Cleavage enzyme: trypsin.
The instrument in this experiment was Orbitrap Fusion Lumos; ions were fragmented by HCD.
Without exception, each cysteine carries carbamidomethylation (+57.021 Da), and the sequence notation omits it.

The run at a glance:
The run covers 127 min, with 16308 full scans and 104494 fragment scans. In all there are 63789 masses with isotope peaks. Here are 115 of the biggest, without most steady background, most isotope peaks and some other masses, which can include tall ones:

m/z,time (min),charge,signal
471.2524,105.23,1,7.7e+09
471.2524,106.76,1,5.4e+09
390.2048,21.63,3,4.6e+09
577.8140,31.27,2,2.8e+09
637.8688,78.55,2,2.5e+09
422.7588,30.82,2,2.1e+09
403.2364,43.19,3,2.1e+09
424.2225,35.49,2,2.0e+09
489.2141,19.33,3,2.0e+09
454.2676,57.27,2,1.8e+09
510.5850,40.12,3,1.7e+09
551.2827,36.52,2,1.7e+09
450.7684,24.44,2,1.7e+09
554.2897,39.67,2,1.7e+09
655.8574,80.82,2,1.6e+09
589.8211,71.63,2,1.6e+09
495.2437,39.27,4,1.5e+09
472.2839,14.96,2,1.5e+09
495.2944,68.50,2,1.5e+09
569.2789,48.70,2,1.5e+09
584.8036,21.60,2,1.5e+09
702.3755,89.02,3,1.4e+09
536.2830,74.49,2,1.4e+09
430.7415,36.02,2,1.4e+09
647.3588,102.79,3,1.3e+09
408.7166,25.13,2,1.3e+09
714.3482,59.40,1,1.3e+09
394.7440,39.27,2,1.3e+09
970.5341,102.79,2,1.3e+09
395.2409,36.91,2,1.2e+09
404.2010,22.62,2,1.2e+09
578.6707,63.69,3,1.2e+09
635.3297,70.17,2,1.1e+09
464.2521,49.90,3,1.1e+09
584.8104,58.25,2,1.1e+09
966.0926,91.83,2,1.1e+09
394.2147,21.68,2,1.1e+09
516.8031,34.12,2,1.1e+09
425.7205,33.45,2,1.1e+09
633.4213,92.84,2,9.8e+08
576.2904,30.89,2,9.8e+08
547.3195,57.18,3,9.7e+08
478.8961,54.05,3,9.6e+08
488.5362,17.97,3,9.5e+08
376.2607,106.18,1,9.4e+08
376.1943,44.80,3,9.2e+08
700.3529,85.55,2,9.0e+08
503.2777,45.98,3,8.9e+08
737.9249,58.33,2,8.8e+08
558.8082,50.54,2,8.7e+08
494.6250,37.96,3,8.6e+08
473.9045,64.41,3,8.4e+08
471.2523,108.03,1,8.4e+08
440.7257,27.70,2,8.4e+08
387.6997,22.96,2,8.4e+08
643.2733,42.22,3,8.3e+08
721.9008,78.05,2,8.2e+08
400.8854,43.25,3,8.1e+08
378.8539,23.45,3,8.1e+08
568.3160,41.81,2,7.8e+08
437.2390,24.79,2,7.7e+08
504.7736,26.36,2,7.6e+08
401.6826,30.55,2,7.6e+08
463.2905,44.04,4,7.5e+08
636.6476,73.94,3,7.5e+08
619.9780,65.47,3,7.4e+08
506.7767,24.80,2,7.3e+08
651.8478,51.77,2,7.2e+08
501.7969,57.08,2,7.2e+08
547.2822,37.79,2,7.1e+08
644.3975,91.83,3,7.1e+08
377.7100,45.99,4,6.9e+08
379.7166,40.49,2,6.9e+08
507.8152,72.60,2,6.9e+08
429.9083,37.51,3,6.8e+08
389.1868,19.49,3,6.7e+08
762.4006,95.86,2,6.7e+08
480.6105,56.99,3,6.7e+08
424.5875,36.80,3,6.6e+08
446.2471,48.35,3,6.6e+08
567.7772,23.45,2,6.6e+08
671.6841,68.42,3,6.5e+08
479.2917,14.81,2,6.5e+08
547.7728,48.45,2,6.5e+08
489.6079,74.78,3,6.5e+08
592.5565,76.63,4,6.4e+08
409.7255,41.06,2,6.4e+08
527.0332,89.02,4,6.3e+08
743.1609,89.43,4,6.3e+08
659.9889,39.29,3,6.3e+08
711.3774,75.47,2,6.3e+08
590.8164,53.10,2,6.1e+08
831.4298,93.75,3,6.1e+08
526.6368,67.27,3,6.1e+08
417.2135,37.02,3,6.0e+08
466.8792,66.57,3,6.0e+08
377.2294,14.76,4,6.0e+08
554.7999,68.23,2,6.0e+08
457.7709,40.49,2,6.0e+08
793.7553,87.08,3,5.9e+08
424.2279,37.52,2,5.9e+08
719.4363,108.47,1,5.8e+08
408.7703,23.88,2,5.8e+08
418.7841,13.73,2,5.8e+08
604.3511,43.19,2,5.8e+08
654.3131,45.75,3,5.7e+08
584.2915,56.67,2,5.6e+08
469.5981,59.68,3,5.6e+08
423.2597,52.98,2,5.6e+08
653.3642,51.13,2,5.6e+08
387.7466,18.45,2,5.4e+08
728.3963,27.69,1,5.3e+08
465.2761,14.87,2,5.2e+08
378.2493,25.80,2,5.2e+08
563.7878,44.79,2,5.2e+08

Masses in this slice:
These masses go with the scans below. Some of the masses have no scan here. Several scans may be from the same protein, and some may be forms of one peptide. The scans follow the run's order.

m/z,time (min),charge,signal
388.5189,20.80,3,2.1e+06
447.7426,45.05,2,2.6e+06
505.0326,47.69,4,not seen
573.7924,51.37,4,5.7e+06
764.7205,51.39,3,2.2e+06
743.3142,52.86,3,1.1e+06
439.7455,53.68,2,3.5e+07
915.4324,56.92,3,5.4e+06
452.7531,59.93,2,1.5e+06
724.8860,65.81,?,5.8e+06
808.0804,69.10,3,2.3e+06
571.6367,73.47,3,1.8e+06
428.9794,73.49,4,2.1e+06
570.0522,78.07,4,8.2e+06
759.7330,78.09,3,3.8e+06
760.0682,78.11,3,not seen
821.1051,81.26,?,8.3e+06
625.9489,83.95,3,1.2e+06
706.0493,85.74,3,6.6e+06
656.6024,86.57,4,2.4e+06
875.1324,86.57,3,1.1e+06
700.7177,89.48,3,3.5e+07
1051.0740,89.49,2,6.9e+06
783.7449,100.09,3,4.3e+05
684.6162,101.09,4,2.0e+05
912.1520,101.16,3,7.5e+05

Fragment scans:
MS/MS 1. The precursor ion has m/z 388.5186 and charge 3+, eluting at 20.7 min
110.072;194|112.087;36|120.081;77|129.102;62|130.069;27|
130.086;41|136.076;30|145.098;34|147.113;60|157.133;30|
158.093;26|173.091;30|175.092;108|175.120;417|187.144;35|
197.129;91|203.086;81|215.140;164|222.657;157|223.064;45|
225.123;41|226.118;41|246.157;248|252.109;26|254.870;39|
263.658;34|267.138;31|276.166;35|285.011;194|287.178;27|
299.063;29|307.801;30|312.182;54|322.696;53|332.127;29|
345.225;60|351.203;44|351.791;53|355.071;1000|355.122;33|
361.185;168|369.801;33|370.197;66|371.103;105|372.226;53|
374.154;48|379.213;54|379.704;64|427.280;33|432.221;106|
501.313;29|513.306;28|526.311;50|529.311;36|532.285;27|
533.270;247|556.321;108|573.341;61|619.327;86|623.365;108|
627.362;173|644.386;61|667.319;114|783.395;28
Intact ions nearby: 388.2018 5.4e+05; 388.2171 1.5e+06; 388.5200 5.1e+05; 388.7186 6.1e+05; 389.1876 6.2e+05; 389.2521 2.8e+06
Interpretation: HNECPHITR
Match confidence: high, 99%
Identified fragments:
ion	m/z
y1	175.120
H immonium	110.072
y5	623.365
y5++	312.182
y3-NH3	372.226
y4	526.311
R-NH3 immonium	112.087
y2	276.166
y4++	263.658
y6	783.395
b2	252.109
y1-NH3	158.093

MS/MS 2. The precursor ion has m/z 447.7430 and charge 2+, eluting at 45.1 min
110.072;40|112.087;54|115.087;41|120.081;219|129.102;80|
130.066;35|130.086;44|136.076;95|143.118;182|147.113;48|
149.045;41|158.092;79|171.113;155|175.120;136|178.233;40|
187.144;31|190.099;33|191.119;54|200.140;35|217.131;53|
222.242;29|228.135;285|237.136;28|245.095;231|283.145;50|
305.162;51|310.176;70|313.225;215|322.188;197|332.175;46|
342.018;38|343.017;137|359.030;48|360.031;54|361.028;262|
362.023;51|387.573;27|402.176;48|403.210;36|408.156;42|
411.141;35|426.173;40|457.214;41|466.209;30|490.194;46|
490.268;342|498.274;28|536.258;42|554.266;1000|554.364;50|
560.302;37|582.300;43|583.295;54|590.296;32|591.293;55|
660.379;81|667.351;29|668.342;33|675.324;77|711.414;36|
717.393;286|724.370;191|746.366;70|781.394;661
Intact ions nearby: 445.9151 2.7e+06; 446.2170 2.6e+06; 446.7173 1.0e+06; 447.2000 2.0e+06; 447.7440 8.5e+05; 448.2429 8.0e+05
Interpretation: LGGIPM[Oxidation]YK
Match confidence: high, 99%
Identified fragments:
ion	m/z
y4	554.266
y7	781.394
y4-CH4SO	490.268
y7-CH4SO	717.393
b3	228.135
internal PM[Oxidation]	245.095
y6	724.370
a2	143.118
b2	171.113
Y immonium	136.076
y6-CH4SO	660.379
y1-H2O	129.102
y2	310.176
y1	147.113
y1-NH3	130.086
y4-H2O	536.258
y3	457.214
a3	200.140
y5	667.351

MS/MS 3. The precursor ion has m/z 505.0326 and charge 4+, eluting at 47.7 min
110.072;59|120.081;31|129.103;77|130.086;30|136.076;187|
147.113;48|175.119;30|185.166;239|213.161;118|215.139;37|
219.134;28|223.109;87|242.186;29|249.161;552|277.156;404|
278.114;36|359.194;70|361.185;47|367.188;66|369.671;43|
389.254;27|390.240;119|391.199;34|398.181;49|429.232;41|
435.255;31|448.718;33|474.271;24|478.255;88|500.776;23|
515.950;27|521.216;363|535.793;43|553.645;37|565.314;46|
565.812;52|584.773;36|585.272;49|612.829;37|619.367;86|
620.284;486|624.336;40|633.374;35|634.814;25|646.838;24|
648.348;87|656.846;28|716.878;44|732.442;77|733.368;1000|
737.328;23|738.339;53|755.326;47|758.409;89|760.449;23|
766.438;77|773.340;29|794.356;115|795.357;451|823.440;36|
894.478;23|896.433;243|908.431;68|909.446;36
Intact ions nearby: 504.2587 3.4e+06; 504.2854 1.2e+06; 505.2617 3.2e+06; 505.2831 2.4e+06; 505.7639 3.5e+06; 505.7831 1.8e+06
Interpretation: TRVLYVHNSPGAHLLPDK
Match confidence: high, 99%
Identified fragments:
ion	m/z
Y immonium	136.076
b13+++	478.255
b12++	648.348
b6	732.442
y1-H2O	129.103
y3	359.194
H immonium	110.072
y1	147.113
b13++	716.878
b9++	535.793
y12+++	429.232
b17+++	624.336
b11++	612.829
b15+++	553.645
b5	633.374
b7++	435.255
y1-NH3	130.086
b14+++	515.950
y9++	474.271
precursor-NH3++++	500.776

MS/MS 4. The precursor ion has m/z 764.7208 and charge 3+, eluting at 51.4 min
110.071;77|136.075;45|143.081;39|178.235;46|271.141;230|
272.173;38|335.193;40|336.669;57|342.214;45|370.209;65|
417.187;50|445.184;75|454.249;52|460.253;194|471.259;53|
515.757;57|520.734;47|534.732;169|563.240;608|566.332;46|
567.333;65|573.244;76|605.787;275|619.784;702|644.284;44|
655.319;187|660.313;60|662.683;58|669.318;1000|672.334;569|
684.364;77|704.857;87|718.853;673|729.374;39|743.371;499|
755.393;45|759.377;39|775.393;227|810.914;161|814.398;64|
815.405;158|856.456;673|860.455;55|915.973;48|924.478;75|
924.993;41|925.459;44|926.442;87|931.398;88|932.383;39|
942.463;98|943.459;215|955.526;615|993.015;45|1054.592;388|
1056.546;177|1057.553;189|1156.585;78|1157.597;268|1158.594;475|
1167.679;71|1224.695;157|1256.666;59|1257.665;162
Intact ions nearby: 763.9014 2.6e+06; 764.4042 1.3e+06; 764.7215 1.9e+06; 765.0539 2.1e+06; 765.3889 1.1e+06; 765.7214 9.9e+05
Interpretation: SGYHQAASEHGLVVIAPDTSPR
Match confidence: high, 99%
Identified fragments:
ion	m/z
b13++	669.318
b12++	619.784
b14++	718.853
y8	856.456
y9	955.526
b11++	563.240
y6	672.334
y7	743.371
y10	1054.592
b15++	775.393
y4	460.253
b10++	534.732
b16++	810.914
y12	1224.695
b9	931.398
H immonium	110.071
b5	573.244
b4	445.184
y11	1167.679
b13-H2O++	660.313
y6++	336.669
y17++	860.455
a4	417.187
y18-NH3++	915.973
Y immonium	136.075
y19++	993.015
b6	644.284
y2	272.173
Probably mixed in: AAQVTIQSSGTFSTK [z=2] - b2 143.081, b3 271.141, y3 335.193, b4 370.209, b5 471.259, y8 814.398, y9 942.463, y11 1156.585

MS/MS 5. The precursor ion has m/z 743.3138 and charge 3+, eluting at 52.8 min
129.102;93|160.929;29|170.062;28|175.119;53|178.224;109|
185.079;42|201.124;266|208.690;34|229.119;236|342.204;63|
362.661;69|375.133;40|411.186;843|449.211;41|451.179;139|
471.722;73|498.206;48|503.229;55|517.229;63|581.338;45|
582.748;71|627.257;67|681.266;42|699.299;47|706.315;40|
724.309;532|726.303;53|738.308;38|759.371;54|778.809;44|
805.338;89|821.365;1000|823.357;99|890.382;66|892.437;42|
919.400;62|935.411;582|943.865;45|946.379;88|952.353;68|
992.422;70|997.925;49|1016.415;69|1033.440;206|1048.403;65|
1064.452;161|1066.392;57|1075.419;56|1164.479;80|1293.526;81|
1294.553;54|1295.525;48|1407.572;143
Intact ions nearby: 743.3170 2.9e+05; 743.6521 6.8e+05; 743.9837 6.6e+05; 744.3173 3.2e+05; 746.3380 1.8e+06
Interpretation: DLLKECCNMENPPECYR
Match confidence: high, 99%
Identified fragments:
ion	m/z
y6	821.365
y6++	411.186
y7	935.411
y5	724.309
a2	201.124
b2	229.119
b8	1033.440
y8	1064.452
b11	1407.572
b10	1293.526
b9	1164.479
b9++	582.748
y5++	362.661
b8-NH3	1016.415
y4	627.257
b3	342.204
b8++	517.229
b7	919.400
b6	759.371
y1	175.119
y3	498.206
y14++	943.865
b5-H2O	581.338
internal NME	375.133

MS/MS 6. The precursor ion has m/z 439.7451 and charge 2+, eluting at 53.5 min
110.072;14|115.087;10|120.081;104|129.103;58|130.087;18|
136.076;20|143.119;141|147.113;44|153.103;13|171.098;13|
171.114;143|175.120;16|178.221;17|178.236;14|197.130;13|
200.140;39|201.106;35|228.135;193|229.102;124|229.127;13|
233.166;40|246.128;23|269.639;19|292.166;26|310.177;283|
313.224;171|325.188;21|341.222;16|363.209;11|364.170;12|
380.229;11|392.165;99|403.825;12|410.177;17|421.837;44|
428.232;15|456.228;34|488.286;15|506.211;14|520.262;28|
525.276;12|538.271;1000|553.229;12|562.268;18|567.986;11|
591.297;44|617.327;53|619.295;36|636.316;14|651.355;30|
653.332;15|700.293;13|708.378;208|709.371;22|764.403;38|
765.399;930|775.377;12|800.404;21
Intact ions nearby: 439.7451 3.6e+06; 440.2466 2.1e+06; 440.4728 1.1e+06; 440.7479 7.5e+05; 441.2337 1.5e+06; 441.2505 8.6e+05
Against scan 2, this peptide measures about 16.00 Da lighter. The peaks in common include that scan's b2, b3, y1 and y2. Moved by the same mass: scan 2's y4 to 538.271, y5 to 651.355, y6 to 708.378, y7 to 765.399.
Interpretation: LGGIPMYK
Match confidence: high, 99%
Identified fragments:
ion	m/z
y4	538.271
y7	765.399
y2	310.177
y6	708.378
b3	228.135
a4	313.224
b2	171.114
a2	143.119
internal PM	229.102
internal PMY	392.165
y1-H2O	129.103
y1	147.113
a3	200.140
internal PM-CO	201.106
y5	651.355
y4-H2O	520.262
y2-H2O	292.166
internal GGIP	325.188
Y immonium	136.076
y4++	269.639
y1-NH3	130.087
b4	341.222
b2-H2O	153.103

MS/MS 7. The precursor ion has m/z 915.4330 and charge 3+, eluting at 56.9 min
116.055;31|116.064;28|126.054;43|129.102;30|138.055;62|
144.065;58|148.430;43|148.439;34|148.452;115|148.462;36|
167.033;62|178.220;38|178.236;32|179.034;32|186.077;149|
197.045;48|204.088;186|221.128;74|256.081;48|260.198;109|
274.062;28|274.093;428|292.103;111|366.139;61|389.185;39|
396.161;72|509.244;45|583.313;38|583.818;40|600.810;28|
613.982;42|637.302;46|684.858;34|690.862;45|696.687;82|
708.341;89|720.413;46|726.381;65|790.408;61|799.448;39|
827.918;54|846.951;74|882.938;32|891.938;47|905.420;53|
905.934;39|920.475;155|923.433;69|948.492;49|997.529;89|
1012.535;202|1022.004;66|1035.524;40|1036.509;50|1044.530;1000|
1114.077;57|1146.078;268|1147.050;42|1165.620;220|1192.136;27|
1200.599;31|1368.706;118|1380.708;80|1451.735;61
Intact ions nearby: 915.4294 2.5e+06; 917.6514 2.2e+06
Interpretation: TFM[Oxidation]LQASQPAPTHSSLDIK + O-linked sugar of composition HexNAc1Hex1NeuAc1 (+656.228 Da) (site open)
Match confidence: fairly high, 90%
Identified fragments:
ion	m/z
Y0++	1044.530
oxonium NeuAc-H2O	274.093
Y1++	1146.078
y11	1165.620
oxonium HexNAc	204.088
y17++	920.475
oxonium HexNAc-H2O	186.077
oxonium NeuAc	292.103
y2	260.198
y9	997.529
b6	708.341
Y0+++	696.687
y13	1380.708
y16++	846.951
a2	221.128
b3	396.161
b8	923.433
y14++	726.381
oxonium HexNAc fragment	138.055
oxonium HexHexNAc	366.139
y14	1451.735
y15++	790.408
oxonium HexNAc fragment	144.065
b8-H2O	905.420
b5	637.302
b4	509.244
y13++	690.862
y17+++	613.982
y11++ M+1	583.818
internal M[Oxidation]LQ	389.185
b17-H2O++	905.934
y11++	583.313
y1-H2O	129.102

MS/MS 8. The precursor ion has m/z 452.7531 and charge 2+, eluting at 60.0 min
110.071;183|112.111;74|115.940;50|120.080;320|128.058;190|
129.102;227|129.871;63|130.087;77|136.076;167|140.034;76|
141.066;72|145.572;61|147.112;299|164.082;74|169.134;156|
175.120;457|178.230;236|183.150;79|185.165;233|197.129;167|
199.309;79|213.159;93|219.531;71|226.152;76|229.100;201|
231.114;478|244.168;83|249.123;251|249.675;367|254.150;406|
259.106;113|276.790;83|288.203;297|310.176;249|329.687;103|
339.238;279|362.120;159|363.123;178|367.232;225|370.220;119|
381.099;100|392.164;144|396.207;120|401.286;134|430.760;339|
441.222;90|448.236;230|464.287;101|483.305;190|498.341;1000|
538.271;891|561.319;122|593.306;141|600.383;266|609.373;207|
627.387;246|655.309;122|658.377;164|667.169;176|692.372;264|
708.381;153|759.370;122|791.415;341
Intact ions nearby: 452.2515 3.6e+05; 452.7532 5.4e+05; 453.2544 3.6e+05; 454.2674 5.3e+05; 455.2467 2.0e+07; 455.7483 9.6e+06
Interpretation: unassigned

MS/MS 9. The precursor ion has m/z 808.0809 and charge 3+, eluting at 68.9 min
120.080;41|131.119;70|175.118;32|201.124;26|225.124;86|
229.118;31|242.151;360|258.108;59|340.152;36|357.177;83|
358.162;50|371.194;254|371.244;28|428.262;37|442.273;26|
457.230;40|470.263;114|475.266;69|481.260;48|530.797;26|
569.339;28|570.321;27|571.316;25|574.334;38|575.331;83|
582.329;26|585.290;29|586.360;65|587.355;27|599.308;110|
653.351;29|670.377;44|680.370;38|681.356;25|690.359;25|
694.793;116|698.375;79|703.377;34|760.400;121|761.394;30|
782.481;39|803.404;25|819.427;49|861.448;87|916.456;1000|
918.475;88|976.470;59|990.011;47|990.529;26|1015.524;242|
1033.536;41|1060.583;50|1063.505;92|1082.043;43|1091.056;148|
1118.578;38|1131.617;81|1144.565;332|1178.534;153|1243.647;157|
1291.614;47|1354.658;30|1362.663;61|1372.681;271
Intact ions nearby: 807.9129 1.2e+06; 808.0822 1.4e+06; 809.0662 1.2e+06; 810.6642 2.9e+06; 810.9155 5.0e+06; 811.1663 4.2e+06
Interpretation: IQDSPVAHLVAIDSDTGEVTAQR
Match confidence: high, 99%
Identified fragments:
ion	m/z
b18-NH3++	916.456
b2	242.151
y11	1178.534
y21++	1091.056
y7	760.400
y10	1063.505
y8	861.448
b2-NH3	225.124
b3	357.177
b11	1131.617
y4	475.266
y13	1362.663
y9	976.470
b10	1060.583
b9++	481.260
y19++	990.011
y12	1291.614
y21-H2O++	1082.043
y20++	1033.536
y5	574.334
b13++	680.370
b3-NH3	340.152
y6	703.377
y1	175.118
internal ID	229.118
internal VT	201.124
b10++	530.797
Probably mixed in: LQEVEVPEDFGPVR [z=2] - b3 371.194, y3 371.244, y4 428.262, b4 470.263, y5 575.331, b5 599.308, y6 690.359, b6 698.375, y9 1015.524, y10 1144.565, y12 1372.681

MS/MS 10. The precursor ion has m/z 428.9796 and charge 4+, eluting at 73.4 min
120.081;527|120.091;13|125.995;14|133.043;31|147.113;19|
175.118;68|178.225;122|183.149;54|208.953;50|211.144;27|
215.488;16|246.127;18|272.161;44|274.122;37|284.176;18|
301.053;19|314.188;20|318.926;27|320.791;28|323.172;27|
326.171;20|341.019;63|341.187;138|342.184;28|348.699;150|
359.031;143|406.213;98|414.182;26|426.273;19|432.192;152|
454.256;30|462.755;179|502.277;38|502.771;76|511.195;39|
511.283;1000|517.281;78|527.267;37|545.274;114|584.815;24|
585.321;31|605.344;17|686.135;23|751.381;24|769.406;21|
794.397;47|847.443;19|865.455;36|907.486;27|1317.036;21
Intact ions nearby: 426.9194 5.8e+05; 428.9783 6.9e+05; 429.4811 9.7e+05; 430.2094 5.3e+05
Interpretation: TGLCLFPLDEVHRR
Match confidence: high, 99%
Identified fragments:
ion	m/z
y8++	511.283
F immonium	120.081
y7++	462.755
b4	432.192
y5++	348.699
y8+++	341.187
b5	545.274
y6++	406.213
a5	517.281
y8-NH3++	502.771
y1	175.118
internal PL-CO	183.149
y6-NH3	794.397
b3	272.161
y8-H2O++	502.277
internal LC	274.122
b5-H2O	527.267
C(cam) immonium	133.043
y9++ M+1	585.321
internal PL	211.144
b4-H2O	414.182
y9++	584.815
y12-NH3++	769.406
internal PLD	326.171
internal LC-CO	246.127
y4++	284.176

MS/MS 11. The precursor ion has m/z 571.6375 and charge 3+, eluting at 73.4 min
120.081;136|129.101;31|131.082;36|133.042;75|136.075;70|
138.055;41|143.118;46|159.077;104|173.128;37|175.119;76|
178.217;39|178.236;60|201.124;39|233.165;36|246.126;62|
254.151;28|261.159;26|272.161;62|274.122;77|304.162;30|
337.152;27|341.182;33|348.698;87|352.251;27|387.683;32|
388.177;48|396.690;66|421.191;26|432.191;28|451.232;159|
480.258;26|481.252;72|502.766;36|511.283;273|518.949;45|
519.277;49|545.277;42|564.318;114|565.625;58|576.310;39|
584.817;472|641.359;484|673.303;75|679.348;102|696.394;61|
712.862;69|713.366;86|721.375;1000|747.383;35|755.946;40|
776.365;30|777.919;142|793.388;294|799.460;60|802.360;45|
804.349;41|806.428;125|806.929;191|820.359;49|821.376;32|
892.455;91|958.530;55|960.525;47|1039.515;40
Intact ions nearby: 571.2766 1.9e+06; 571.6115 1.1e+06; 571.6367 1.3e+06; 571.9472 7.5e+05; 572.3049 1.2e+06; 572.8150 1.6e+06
The same neutral mass as scan 10, in a different charge state and at about the same time. The peaks in common include that scan's b3, b4, b5, y1, y5++, y8++ and y9++.
Interpretation: TGLCLFPLDEVHRR
Match confidence: high, 99%
Identified fragments:
ion	m/z
y11++	721.375
y10++	641.359
y9++	584.817
y8++	511.283
y13++ M+1	806.929
y12++	777.919
F immonium	120.081
y13++	806.428
b2	159.077
y5++	348.698
y11-NH3++ M+1	713.366
internal LC	274.122
y1	175.119
C(cam) immonium	133.042
y11+++	481.252
y11-NH3++	712.862
internal LC-CO	246.126
b3	272.161
y5	696.394
y12+++	518.949
b5	545.277
internal LF-CO	233.165
y8-NH3++	502.766
a2	131.082
b3-H2O	254.151
b4	432.191
internal LF	261.159
internal CLF	421.191

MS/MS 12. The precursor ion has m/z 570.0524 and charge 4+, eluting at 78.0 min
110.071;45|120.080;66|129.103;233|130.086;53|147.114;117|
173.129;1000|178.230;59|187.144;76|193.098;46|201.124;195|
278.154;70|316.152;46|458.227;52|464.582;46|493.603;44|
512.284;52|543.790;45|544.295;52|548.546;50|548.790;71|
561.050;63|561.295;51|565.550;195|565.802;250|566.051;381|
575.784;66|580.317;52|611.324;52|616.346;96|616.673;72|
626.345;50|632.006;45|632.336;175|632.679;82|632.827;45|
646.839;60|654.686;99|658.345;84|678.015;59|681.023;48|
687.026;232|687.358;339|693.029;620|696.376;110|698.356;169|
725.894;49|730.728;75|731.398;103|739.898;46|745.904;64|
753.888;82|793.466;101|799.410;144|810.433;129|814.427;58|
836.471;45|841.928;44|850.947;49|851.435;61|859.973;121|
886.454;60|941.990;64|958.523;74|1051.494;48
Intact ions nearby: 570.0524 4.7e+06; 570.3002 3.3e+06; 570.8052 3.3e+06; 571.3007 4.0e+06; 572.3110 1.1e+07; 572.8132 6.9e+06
Interpretation: SLDDKVLDKIVDHTSFSVMK
Match confidence: high, 99%
Identified fragments:
ion	m/z
a2	173.129
y18+++	693.029
precursor-NH3++++ M+1	566.051
precursor-NH3++++	565.802
y1-H2O	129.103
b2	201.124
precursor-H2O++++	565.550
y11++	632.336
y6	698.356
y7	799.410
y14++	810.433
y15++	859.973
y1	147.114
y12++	696.376
y17+++	654.686
y16+++	616.346
b6	658.345
y13++	753.888
y19+++	730.728
y2	278.154
F immonium	120.080
y10++	575.784
b17-H2O++	941.990
b8	886.454
y1-NH3	130.086
y5	611.324
internal DDKV	458.227
y9	1051.494
b3	316.152
y12+++	464.582
b13++	739.898
H immonium	110.071
b13+++	493.603

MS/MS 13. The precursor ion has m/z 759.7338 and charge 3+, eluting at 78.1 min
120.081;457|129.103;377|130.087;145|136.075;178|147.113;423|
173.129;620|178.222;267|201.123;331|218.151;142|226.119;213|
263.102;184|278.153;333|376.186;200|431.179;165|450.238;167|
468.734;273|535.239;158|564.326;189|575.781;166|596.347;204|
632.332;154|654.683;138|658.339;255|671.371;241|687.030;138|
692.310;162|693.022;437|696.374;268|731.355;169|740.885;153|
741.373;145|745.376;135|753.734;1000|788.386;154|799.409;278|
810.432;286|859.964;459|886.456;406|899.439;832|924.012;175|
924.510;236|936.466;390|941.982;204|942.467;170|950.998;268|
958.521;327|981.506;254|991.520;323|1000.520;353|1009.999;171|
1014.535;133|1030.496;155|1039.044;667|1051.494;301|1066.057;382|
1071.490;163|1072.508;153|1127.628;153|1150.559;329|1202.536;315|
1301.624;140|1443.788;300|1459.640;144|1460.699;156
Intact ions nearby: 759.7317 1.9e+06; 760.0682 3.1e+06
Same neutral mass as scan 12, in a different charge state and at about the same time. The peaks in common include scan 12's y7, y9, y10++, y11++, y12++, y14++, y15++ and y17+++.
Interpretation: SLDDKVLDKIVDHTSFSVMK
Match confidence: high, 99%
Identified fragments:
ion	m/z
precursor-H2O+++	753.734
y18++	1039.044
a2	173.129
y15++	859.964
F immonium	120.081
y1	147.113
b8	886.456
y8	936.466
b19++	1066.057
y1-H2O	129.103
b18++	1000.520
y2	278.153
b2	201.123
y10	1150.559
b18-H2O++	991.520
y9	1051.494
y14++	810.432
y7	799.409
y8++	468.734
y12++	696.374
b17++	950.998
b6	658.339
y17++	981.506
b12++	671.371
y16++ M+1	924.510
b17-H2O++	941.982
b10++	564.326
y16++	924.012
b17-NH3++	942.467
y10++	575.781
b4	431.179
y11++	632.332
b10	1127.628
y1-NH3	130.087
y17+++	654.683
y13-NH3++	745.376
b9	1014.535

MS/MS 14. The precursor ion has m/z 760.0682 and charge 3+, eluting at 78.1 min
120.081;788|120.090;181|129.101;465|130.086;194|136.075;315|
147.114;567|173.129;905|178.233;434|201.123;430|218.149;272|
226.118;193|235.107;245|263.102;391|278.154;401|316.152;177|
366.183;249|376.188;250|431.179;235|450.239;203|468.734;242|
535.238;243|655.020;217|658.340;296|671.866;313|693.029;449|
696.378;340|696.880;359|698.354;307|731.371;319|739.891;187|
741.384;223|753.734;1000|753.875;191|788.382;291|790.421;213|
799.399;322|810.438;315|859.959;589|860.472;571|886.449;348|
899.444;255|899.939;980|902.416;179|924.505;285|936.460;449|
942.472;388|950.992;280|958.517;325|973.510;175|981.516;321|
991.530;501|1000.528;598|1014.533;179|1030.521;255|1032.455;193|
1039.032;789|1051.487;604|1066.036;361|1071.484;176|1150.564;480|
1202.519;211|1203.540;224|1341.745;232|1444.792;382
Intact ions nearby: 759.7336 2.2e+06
Interpretation: SLDDKVLDKIVDHTSFSVMK as its M+1 isotope
Match confidence: high, 99%
Identified fragments:
ion	m/z
precursor-H2O+++	753.734
a2	173.129
y18++	1039.032
F immonium	120.081
y9	1051.487
b18++	1000.528
y15++	859.959
y1	147.114
b18-H2O++	991.530
y10	1150.564
y1-H2O	129.101
y8	936.460
y18+++	693.029
b2	201.123
y2	278.154
b17-NH3++	942.472
b19++	1066.036
y12++ M+1	696.880
b8	886.449
y12++	696.378
y7	799.399
y17++	981.516
b13-NH3++	731.371
y14++	810.438
y6	698.354
b6	658.340
b17++	950.992
y18-NH3++	1030.521
internal SF	235.107
y8++	468.734
b4	431.179
b12	1341.745
b14++	790.421
y1-NH3	130.086
y13++	753.875
b13++	739.891
b9	1014.533
b3	316.152

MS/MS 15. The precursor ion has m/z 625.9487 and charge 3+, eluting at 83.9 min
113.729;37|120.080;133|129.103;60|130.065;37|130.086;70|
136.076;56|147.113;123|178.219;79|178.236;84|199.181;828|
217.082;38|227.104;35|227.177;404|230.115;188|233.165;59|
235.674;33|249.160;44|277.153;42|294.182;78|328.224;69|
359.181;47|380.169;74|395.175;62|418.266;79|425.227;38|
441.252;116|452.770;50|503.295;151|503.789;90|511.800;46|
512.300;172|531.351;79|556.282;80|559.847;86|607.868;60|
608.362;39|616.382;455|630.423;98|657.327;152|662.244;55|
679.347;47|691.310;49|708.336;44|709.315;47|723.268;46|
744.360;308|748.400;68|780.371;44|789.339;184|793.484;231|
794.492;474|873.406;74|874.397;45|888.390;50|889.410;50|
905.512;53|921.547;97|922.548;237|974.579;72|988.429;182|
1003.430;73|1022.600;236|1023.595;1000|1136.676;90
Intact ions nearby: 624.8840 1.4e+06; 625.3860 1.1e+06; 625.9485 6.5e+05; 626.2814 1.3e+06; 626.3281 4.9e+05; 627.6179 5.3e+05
Interpretation: ILPSVPEVDESTDFFK and an iron(III) ion in place of three protons (+52.911 Da), position not fixed by the fragments
Match confidence: fairly high, 90%
Identified fragments:
ion	m/z
a2	199.181
b2	227.177
y6	744.360
b7	789.339
y8	988.429
y5	657.327
F immonium	120.080
y1	147.113
y3	441.252
y4	556.282
y2	294.182
y7	873.406
b9	1003.430
y1-NH3	130.086
y1-H2O	129.103
y2-NH3	277.153

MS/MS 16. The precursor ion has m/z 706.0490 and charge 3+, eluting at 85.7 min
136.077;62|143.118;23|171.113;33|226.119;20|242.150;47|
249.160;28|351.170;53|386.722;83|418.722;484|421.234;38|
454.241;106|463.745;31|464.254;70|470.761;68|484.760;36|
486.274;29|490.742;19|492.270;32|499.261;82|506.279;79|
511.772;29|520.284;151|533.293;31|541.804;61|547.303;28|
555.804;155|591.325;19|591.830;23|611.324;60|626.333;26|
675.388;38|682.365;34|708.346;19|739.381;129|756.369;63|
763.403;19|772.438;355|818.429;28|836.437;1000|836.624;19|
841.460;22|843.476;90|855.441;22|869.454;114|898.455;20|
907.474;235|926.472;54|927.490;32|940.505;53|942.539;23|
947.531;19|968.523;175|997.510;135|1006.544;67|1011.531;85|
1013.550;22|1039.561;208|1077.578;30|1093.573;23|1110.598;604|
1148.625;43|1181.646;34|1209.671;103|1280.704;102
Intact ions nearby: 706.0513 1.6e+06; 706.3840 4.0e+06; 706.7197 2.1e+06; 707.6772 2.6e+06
Interpretation: LYLDHNLVAAVAPGAFLGM[Oxidation]K
Match confidence: high, 99%
Identified fragments:
ion	m/z
y8	836.437
b10	1110.598
y8++	418.722
y8-CH4SO	772.438
y9	907.474
b9	1039.561
b8	968.523
b10++	555.804
b9++	520.284
y7	739.381
b7	869.454
y9++	454.241
b11	1209.671
b12	1280.704
y9-CH4SO	843.476
y8-CH4SO++	386.722
y4	464.254
y10	1006.544
b6	756.369
Y immonium	136.077
y5	611.324
y3	351.170
internal VAA	242.150
y12	1148.625
y7-CH4SO	675.388
b8++	484.760
y6	682.365
internal VA	171.113
y11	1077.578
internal PGAFL	486.274
b9-NH3++	511.772
b16-NH3++	818.429
a2	249.160
b10-NH3	1093.573
internal VA-CO	143.118
y10-CH4SO	942.539
a7	841.460
y17-NH3++	855.441
internal APG	226.119

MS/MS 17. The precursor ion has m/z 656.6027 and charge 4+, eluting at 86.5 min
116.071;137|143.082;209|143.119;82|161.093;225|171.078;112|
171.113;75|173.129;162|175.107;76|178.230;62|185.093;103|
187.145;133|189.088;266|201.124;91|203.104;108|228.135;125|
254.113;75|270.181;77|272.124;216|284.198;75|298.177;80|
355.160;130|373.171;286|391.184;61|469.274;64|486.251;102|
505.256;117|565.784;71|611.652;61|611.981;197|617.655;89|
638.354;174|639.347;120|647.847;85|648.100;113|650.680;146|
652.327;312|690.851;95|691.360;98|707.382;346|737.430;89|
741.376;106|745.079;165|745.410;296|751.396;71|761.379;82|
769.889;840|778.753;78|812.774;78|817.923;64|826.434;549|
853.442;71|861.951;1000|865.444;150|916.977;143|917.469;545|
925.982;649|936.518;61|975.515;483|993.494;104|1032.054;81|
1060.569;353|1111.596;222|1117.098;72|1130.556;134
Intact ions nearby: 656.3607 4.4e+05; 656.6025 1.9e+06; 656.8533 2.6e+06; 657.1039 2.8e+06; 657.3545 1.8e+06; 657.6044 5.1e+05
Interpretation: STTTIGLVQALGTHLHQNVFACVR
Match confidence: high, 99%
Identified fragments:
ion	m/z
y15++	861.951
y13++	769.889
y16++	925.982
y14++	826.434
y16-NH3++	917.469
y17++	975.515
y19++	1060.569
y19+++	707.382
y5	652.327
y20+++ M+1	745.410
b4-H2O	373.171
b2	189.088
a2	161.093
b3-H2O	272.124
y20+++	745.079
y7	865.444
y17+++	650.680
y16-H2O++	916.977
y9	1130.556
internal VQ	228.135
y4	505.256
b2-H2O	171.078
internal TT	203.104
y12++	741.376
y8	993.494
internal TT-H2O	185.093
b5-H2O	486.251
y11++	690.851
y16+++	617.655
internal IG-CO	143.119
y13-NH3++	761.379
y18++	1032.054
y21+++	778.753
internal GLV	270.181
internal TT-CO	175.107
internal IGL	284.198
internal IG	171.113
y20++	1117.098
y6	751.396
y9++	565.784
y15-NH3++	853.442
y14-NH3++	817.923
b4	391.184

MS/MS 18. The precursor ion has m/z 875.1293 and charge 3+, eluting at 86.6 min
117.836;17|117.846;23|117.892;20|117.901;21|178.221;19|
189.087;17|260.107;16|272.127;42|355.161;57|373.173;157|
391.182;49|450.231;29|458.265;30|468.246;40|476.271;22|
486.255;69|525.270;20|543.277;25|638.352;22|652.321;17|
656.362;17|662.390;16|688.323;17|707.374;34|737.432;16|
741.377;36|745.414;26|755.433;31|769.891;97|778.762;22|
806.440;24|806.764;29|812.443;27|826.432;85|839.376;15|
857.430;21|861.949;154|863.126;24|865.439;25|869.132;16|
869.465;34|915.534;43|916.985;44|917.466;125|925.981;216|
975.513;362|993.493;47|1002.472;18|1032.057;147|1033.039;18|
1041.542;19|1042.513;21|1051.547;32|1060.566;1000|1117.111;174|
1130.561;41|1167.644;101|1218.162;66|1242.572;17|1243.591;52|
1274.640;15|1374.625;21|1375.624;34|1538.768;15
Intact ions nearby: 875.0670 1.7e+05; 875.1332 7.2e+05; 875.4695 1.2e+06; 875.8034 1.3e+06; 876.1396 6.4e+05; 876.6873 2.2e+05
Same neutral mass as scan 17, in a different charge state and at about the same time. Shared peaks include scan 17's y14++, y15++, y16++, y17++, y18++, y19++, y20++ and y21+++.
Interpretation: STTTIGLVQALGTHLHQNVFACVR
Match confidence: fairly high, 90%
Identified fragments:
ion	m/z
y19++	1060.566
y17++	975.513
y16++	925.981
y20++	1117.111
b4-H2O	373.173
y15++	861.949
y18++	1032.057
y16-NH3++	917.466
y21++	1167.644
y13++	769.891
y14++	826.432
b5-H2O	486.255
y22++	1218.162
b4	391.182
y8	993.493
y16-H2O++	916.985
b3-H2O	272.127
y9	1130.561
y12++	741.377
precursor-NH3+++	869.465
b20-NH3++	1051.547
b8-H2O	755.433
y22+++	812.443
y7	865.439
b6-H2O	543.277
y21+++	778.762
b2	189.087
y5	652.321
b7-H2O	656.362
internal CV	260.107
precursor-H2O+++	869.132
y13	1538.768

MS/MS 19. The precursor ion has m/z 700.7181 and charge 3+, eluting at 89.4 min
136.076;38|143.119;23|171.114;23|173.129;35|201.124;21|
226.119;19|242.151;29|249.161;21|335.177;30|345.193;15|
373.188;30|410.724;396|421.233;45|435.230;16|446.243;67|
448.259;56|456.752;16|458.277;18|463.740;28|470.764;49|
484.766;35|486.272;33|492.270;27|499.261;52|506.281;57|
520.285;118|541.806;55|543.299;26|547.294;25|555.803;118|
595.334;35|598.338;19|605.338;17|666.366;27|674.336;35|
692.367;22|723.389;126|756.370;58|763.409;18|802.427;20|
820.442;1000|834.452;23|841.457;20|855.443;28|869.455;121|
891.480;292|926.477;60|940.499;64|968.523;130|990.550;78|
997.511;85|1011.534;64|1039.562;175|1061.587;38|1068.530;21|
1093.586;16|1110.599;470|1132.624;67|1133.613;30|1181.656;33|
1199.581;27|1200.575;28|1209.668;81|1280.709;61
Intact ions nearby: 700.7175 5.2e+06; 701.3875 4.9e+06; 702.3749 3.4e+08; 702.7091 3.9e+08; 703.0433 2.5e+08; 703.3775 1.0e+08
Against scan 16, this peptide measures about 15.99 Da lighter. Shared peaks include scan 16's b8, b8++, b9, b9++, b10, b10++, b11 and b12. Moved by the same mass: scan 16's y3 to 335.177, y4 to 448.259, y5 to 595.334, y6 to 666.366, y7 to 723.389.
Interpretation: LYLDHNLVAAVAPGAFLGMK
Match confidence: high, 99%
Identified fragments:
ion	m/z
y8	820.442
b10	1110.599
y8++	410.724
y9	891.480
b9	1039.562
b8	968.523
y7	723.389
b7	869.455
b10++	555.803
b9++	520.285
b11	1209.668
y10	990.550
y12	1132.624
y9++	446.243
b12	1280.709
b6	756.370
y4	448.259
y11	1061.587
Y immonium	136.076
y5	595.334
b8++	484.766
internal PGAFL	486.272
y3	335.177
internal PGAF	373.188
internal VAA	242.151
y6	666.366
internal PGAFLG	543.299
b10-NH3++	547.294
internal VA	171.114
internal VA-CO	143.119
a2	249.161
a7	841.457
internal APG	226.119
b11++	605.338
b7++	435.230

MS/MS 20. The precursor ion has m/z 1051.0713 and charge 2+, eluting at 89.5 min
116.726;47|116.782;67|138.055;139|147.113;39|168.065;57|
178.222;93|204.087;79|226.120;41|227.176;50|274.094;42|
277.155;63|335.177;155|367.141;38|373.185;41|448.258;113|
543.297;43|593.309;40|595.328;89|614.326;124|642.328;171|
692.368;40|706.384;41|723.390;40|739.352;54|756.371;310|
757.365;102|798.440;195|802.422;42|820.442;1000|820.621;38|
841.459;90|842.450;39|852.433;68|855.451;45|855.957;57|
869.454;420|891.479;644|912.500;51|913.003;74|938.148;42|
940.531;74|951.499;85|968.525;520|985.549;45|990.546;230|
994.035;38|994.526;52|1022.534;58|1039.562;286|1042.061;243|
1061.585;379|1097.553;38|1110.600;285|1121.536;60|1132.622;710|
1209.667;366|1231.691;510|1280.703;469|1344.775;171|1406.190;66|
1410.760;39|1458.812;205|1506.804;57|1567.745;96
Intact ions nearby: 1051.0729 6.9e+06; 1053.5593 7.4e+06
Interpretation: LYLDHNLVAAVAPGAFLGMK as its M+1 isotope
Match confidence: high, 99%
Identified fragments:
ion	m/z
y8	820.442
y12	1132.622
y9	891.479
b8	968.525
y13	1231.691
b12	1280.703
b7	869.454
y11	1061.585
b11	1209.667
b6	756.371
b9	1039.562
b10	1110.600
precursor-NH3++	1042.061
y10	990.546
y15	1458.812
y16++	798.440
b5	642.328
y14	1344.775
y3	335.177
y4	448.258
a7	841.459
y5	595.328
b8-NH3	951.499
a8	940.531
y18++ M+1	913.003
b7-NH3	852.433
b2	277.155
b9-NH3	1022.534
y17++	855.957
y18++	912.500
internal PGAFLG	543.297
internal APG	226.120
internal PGAF	373.185
y7	723.390
y1	147.113
y19++	994.035

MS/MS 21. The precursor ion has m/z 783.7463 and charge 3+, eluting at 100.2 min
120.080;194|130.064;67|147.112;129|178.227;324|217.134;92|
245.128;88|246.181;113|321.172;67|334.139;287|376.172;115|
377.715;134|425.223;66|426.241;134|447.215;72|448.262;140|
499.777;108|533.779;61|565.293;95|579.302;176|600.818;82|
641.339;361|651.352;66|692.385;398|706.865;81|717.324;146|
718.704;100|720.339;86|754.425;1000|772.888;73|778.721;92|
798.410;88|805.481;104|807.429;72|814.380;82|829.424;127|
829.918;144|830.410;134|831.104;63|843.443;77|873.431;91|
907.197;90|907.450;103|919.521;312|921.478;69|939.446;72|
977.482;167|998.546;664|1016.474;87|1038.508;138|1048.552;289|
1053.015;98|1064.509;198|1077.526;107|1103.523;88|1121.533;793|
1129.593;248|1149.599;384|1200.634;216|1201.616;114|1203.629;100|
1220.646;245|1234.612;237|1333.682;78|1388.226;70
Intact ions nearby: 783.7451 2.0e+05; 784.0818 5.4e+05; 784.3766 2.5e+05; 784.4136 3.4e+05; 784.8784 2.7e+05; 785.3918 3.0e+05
Interpretation: RVQQELPFMATENIIMAMVK
Match confidence: high, 99%
Identified fragments:
ion	m/z
b6	754.425
b8	998.546
y6	692.385
y10	1149.599
b5	641.339
y8	919.521
y9	1048.552
b9	1129.593
y11	1220.646
b10	1200.634
b2-NH3++	120.080
y5	579.302
y4	448.262
y18-H2O++	1038.508
b6++	377.715
b7++	426.241
y1	147.112
b14++	829.424
internal PFM	376.172
y2	246.181
b8++	499.777
y7	805.481
y11-NH3	1203.629
b9++	565.293
internal PF-CO	217.134
internal PF	245.128
y14++	798.410
b10++	600.818
b12-H2O++	706.865
y12-H2O	1333.682
b13++	772.888
b5++	321.172
Probably mixed in: DAFLGSFLYEYSR [z=2] - b3 334.139, y5 717.324, y6 830.410, y7 977.482, y8 1064.509, y9 1121.533, y10 1234.612

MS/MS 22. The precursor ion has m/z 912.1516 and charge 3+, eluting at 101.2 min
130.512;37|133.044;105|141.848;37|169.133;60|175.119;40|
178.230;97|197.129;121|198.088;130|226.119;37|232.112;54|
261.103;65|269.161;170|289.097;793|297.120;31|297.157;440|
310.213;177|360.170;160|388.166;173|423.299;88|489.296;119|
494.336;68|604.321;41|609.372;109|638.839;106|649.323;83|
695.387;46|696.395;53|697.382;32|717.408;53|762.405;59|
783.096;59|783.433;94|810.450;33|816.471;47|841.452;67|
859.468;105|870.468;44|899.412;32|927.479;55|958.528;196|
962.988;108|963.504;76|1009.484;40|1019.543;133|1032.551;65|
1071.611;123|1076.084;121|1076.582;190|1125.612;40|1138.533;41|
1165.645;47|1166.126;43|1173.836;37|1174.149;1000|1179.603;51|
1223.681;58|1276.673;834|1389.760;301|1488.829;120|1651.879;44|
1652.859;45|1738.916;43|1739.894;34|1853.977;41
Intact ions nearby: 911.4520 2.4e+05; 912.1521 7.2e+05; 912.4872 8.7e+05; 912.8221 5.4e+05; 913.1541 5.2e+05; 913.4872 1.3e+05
Interpretation: AGCVPVIIADSYVLPFSEVLDWKR
Match confidence: high, 99%
Identified fragments:
ion	m/z
y20++	1174.149
y10	1276.673
b3	289.097
y11	1389.760
y18++ M+1	1076.582
internal PVI	310.213
b4	388.166
a4	360.170
y17++	1019.543
internal VP	197.129
y18++	1076.084
y12	1488.829
y3	489.296
y16++	962.988
y10++	638.839
C(cam) immonium	133.044
internal PVII	423.299
internal PVIIA	494.336
a3	261.103
y8	1032.551
internal VP-CO	169.133
y21++	1223.681
y15++	927.479
y5	717.408
y9	1179.603
y6	816.471
y20-NH3++	1165.645
y11++	695.387
y13	1651.879
y14	1738.916
y15	1853.977
y4	604.321
y19++	1125.612
y1	175.119
b8	810.450
b7	697.382

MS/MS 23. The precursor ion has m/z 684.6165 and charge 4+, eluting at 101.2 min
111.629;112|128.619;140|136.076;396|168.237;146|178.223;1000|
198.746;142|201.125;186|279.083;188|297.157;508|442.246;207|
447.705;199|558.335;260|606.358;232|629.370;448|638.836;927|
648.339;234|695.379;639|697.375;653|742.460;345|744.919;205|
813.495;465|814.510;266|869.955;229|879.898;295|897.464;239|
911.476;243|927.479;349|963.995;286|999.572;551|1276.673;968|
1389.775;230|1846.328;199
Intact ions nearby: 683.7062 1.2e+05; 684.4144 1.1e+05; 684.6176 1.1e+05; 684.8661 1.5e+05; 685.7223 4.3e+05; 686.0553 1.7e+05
Interpretation: AGCVPVIIADSYVLPFSEVLDWKR as its M+1 isotope
Match confidence: fairly high, 90%
Identified fragments:
ion	m/z
y10	1276.673
y10++	638.836
b7	697.375
y11++	695.379
Y immonium	136.076
y15++	927.479
y11	1389.775
y14++	869.955
y12++	744.919

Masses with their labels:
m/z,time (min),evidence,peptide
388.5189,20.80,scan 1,HNECPHITR
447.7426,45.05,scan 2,LGGIPM[Oxidation]YK
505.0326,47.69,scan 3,TRVLYVHNSPGAHLLPDK
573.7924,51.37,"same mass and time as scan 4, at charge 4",SGYHQAASEHGLVVIAPDTSPR
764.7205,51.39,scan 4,SGYHQAASEHGLVVIAPDTSPR
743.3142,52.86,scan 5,DLLKECCNMENPPECYR
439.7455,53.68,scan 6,LGGIPMYK
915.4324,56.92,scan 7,TFM[Oxidation]LQASQPAPTHSSLDIK + O-linked sugar of composition HexNAc1Hex1NeuAc1 (+656.228 Da) (site open)
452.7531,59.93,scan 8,unassigned
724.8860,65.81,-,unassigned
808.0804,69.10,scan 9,IQDSPVAHLVAIDSDTGEVTAQR
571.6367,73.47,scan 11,TGLCLFPLDEVHRR
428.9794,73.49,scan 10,TGLCLFPLDEVHRR
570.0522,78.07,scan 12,SLDDKVLDKIVDHTSFSVMK
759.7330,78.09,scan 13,SLDDKVLDKIVDHTSFSVMK
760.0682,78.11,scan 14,SLDDKVLDKIVDHTSFSVMK as its M+1 isotope
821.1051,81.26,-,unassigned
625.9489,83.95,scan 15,"ILPSVPEVDESTDFFK and an iron(III) ion in place of three protons (+52.911 Da), position not fixed by the fragments"
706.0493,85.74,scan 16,LYLDHNLVAAVAPGAFLGM[Oxidation]K
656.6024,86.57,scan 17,STTTIGLVQALGTHLHQNVFACVR
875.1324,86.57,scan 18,STTTIGLVQALGTHLHQNVFACVR
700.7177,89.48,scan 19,LYLDHNLVAAVAPGAFLGMK
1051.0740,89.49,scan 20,LYLDHNLVAAVAPGAFLGMK as its M+1 isotope
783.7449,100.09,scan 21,RVQQELPFMATENIIMAMVK
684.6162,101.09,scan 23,AGCVPVIIADSYVLPFSEVLDWKR as its M+1 isotope
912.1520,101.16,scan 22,AGCVPVIIADSYVLPFSEVLDWKR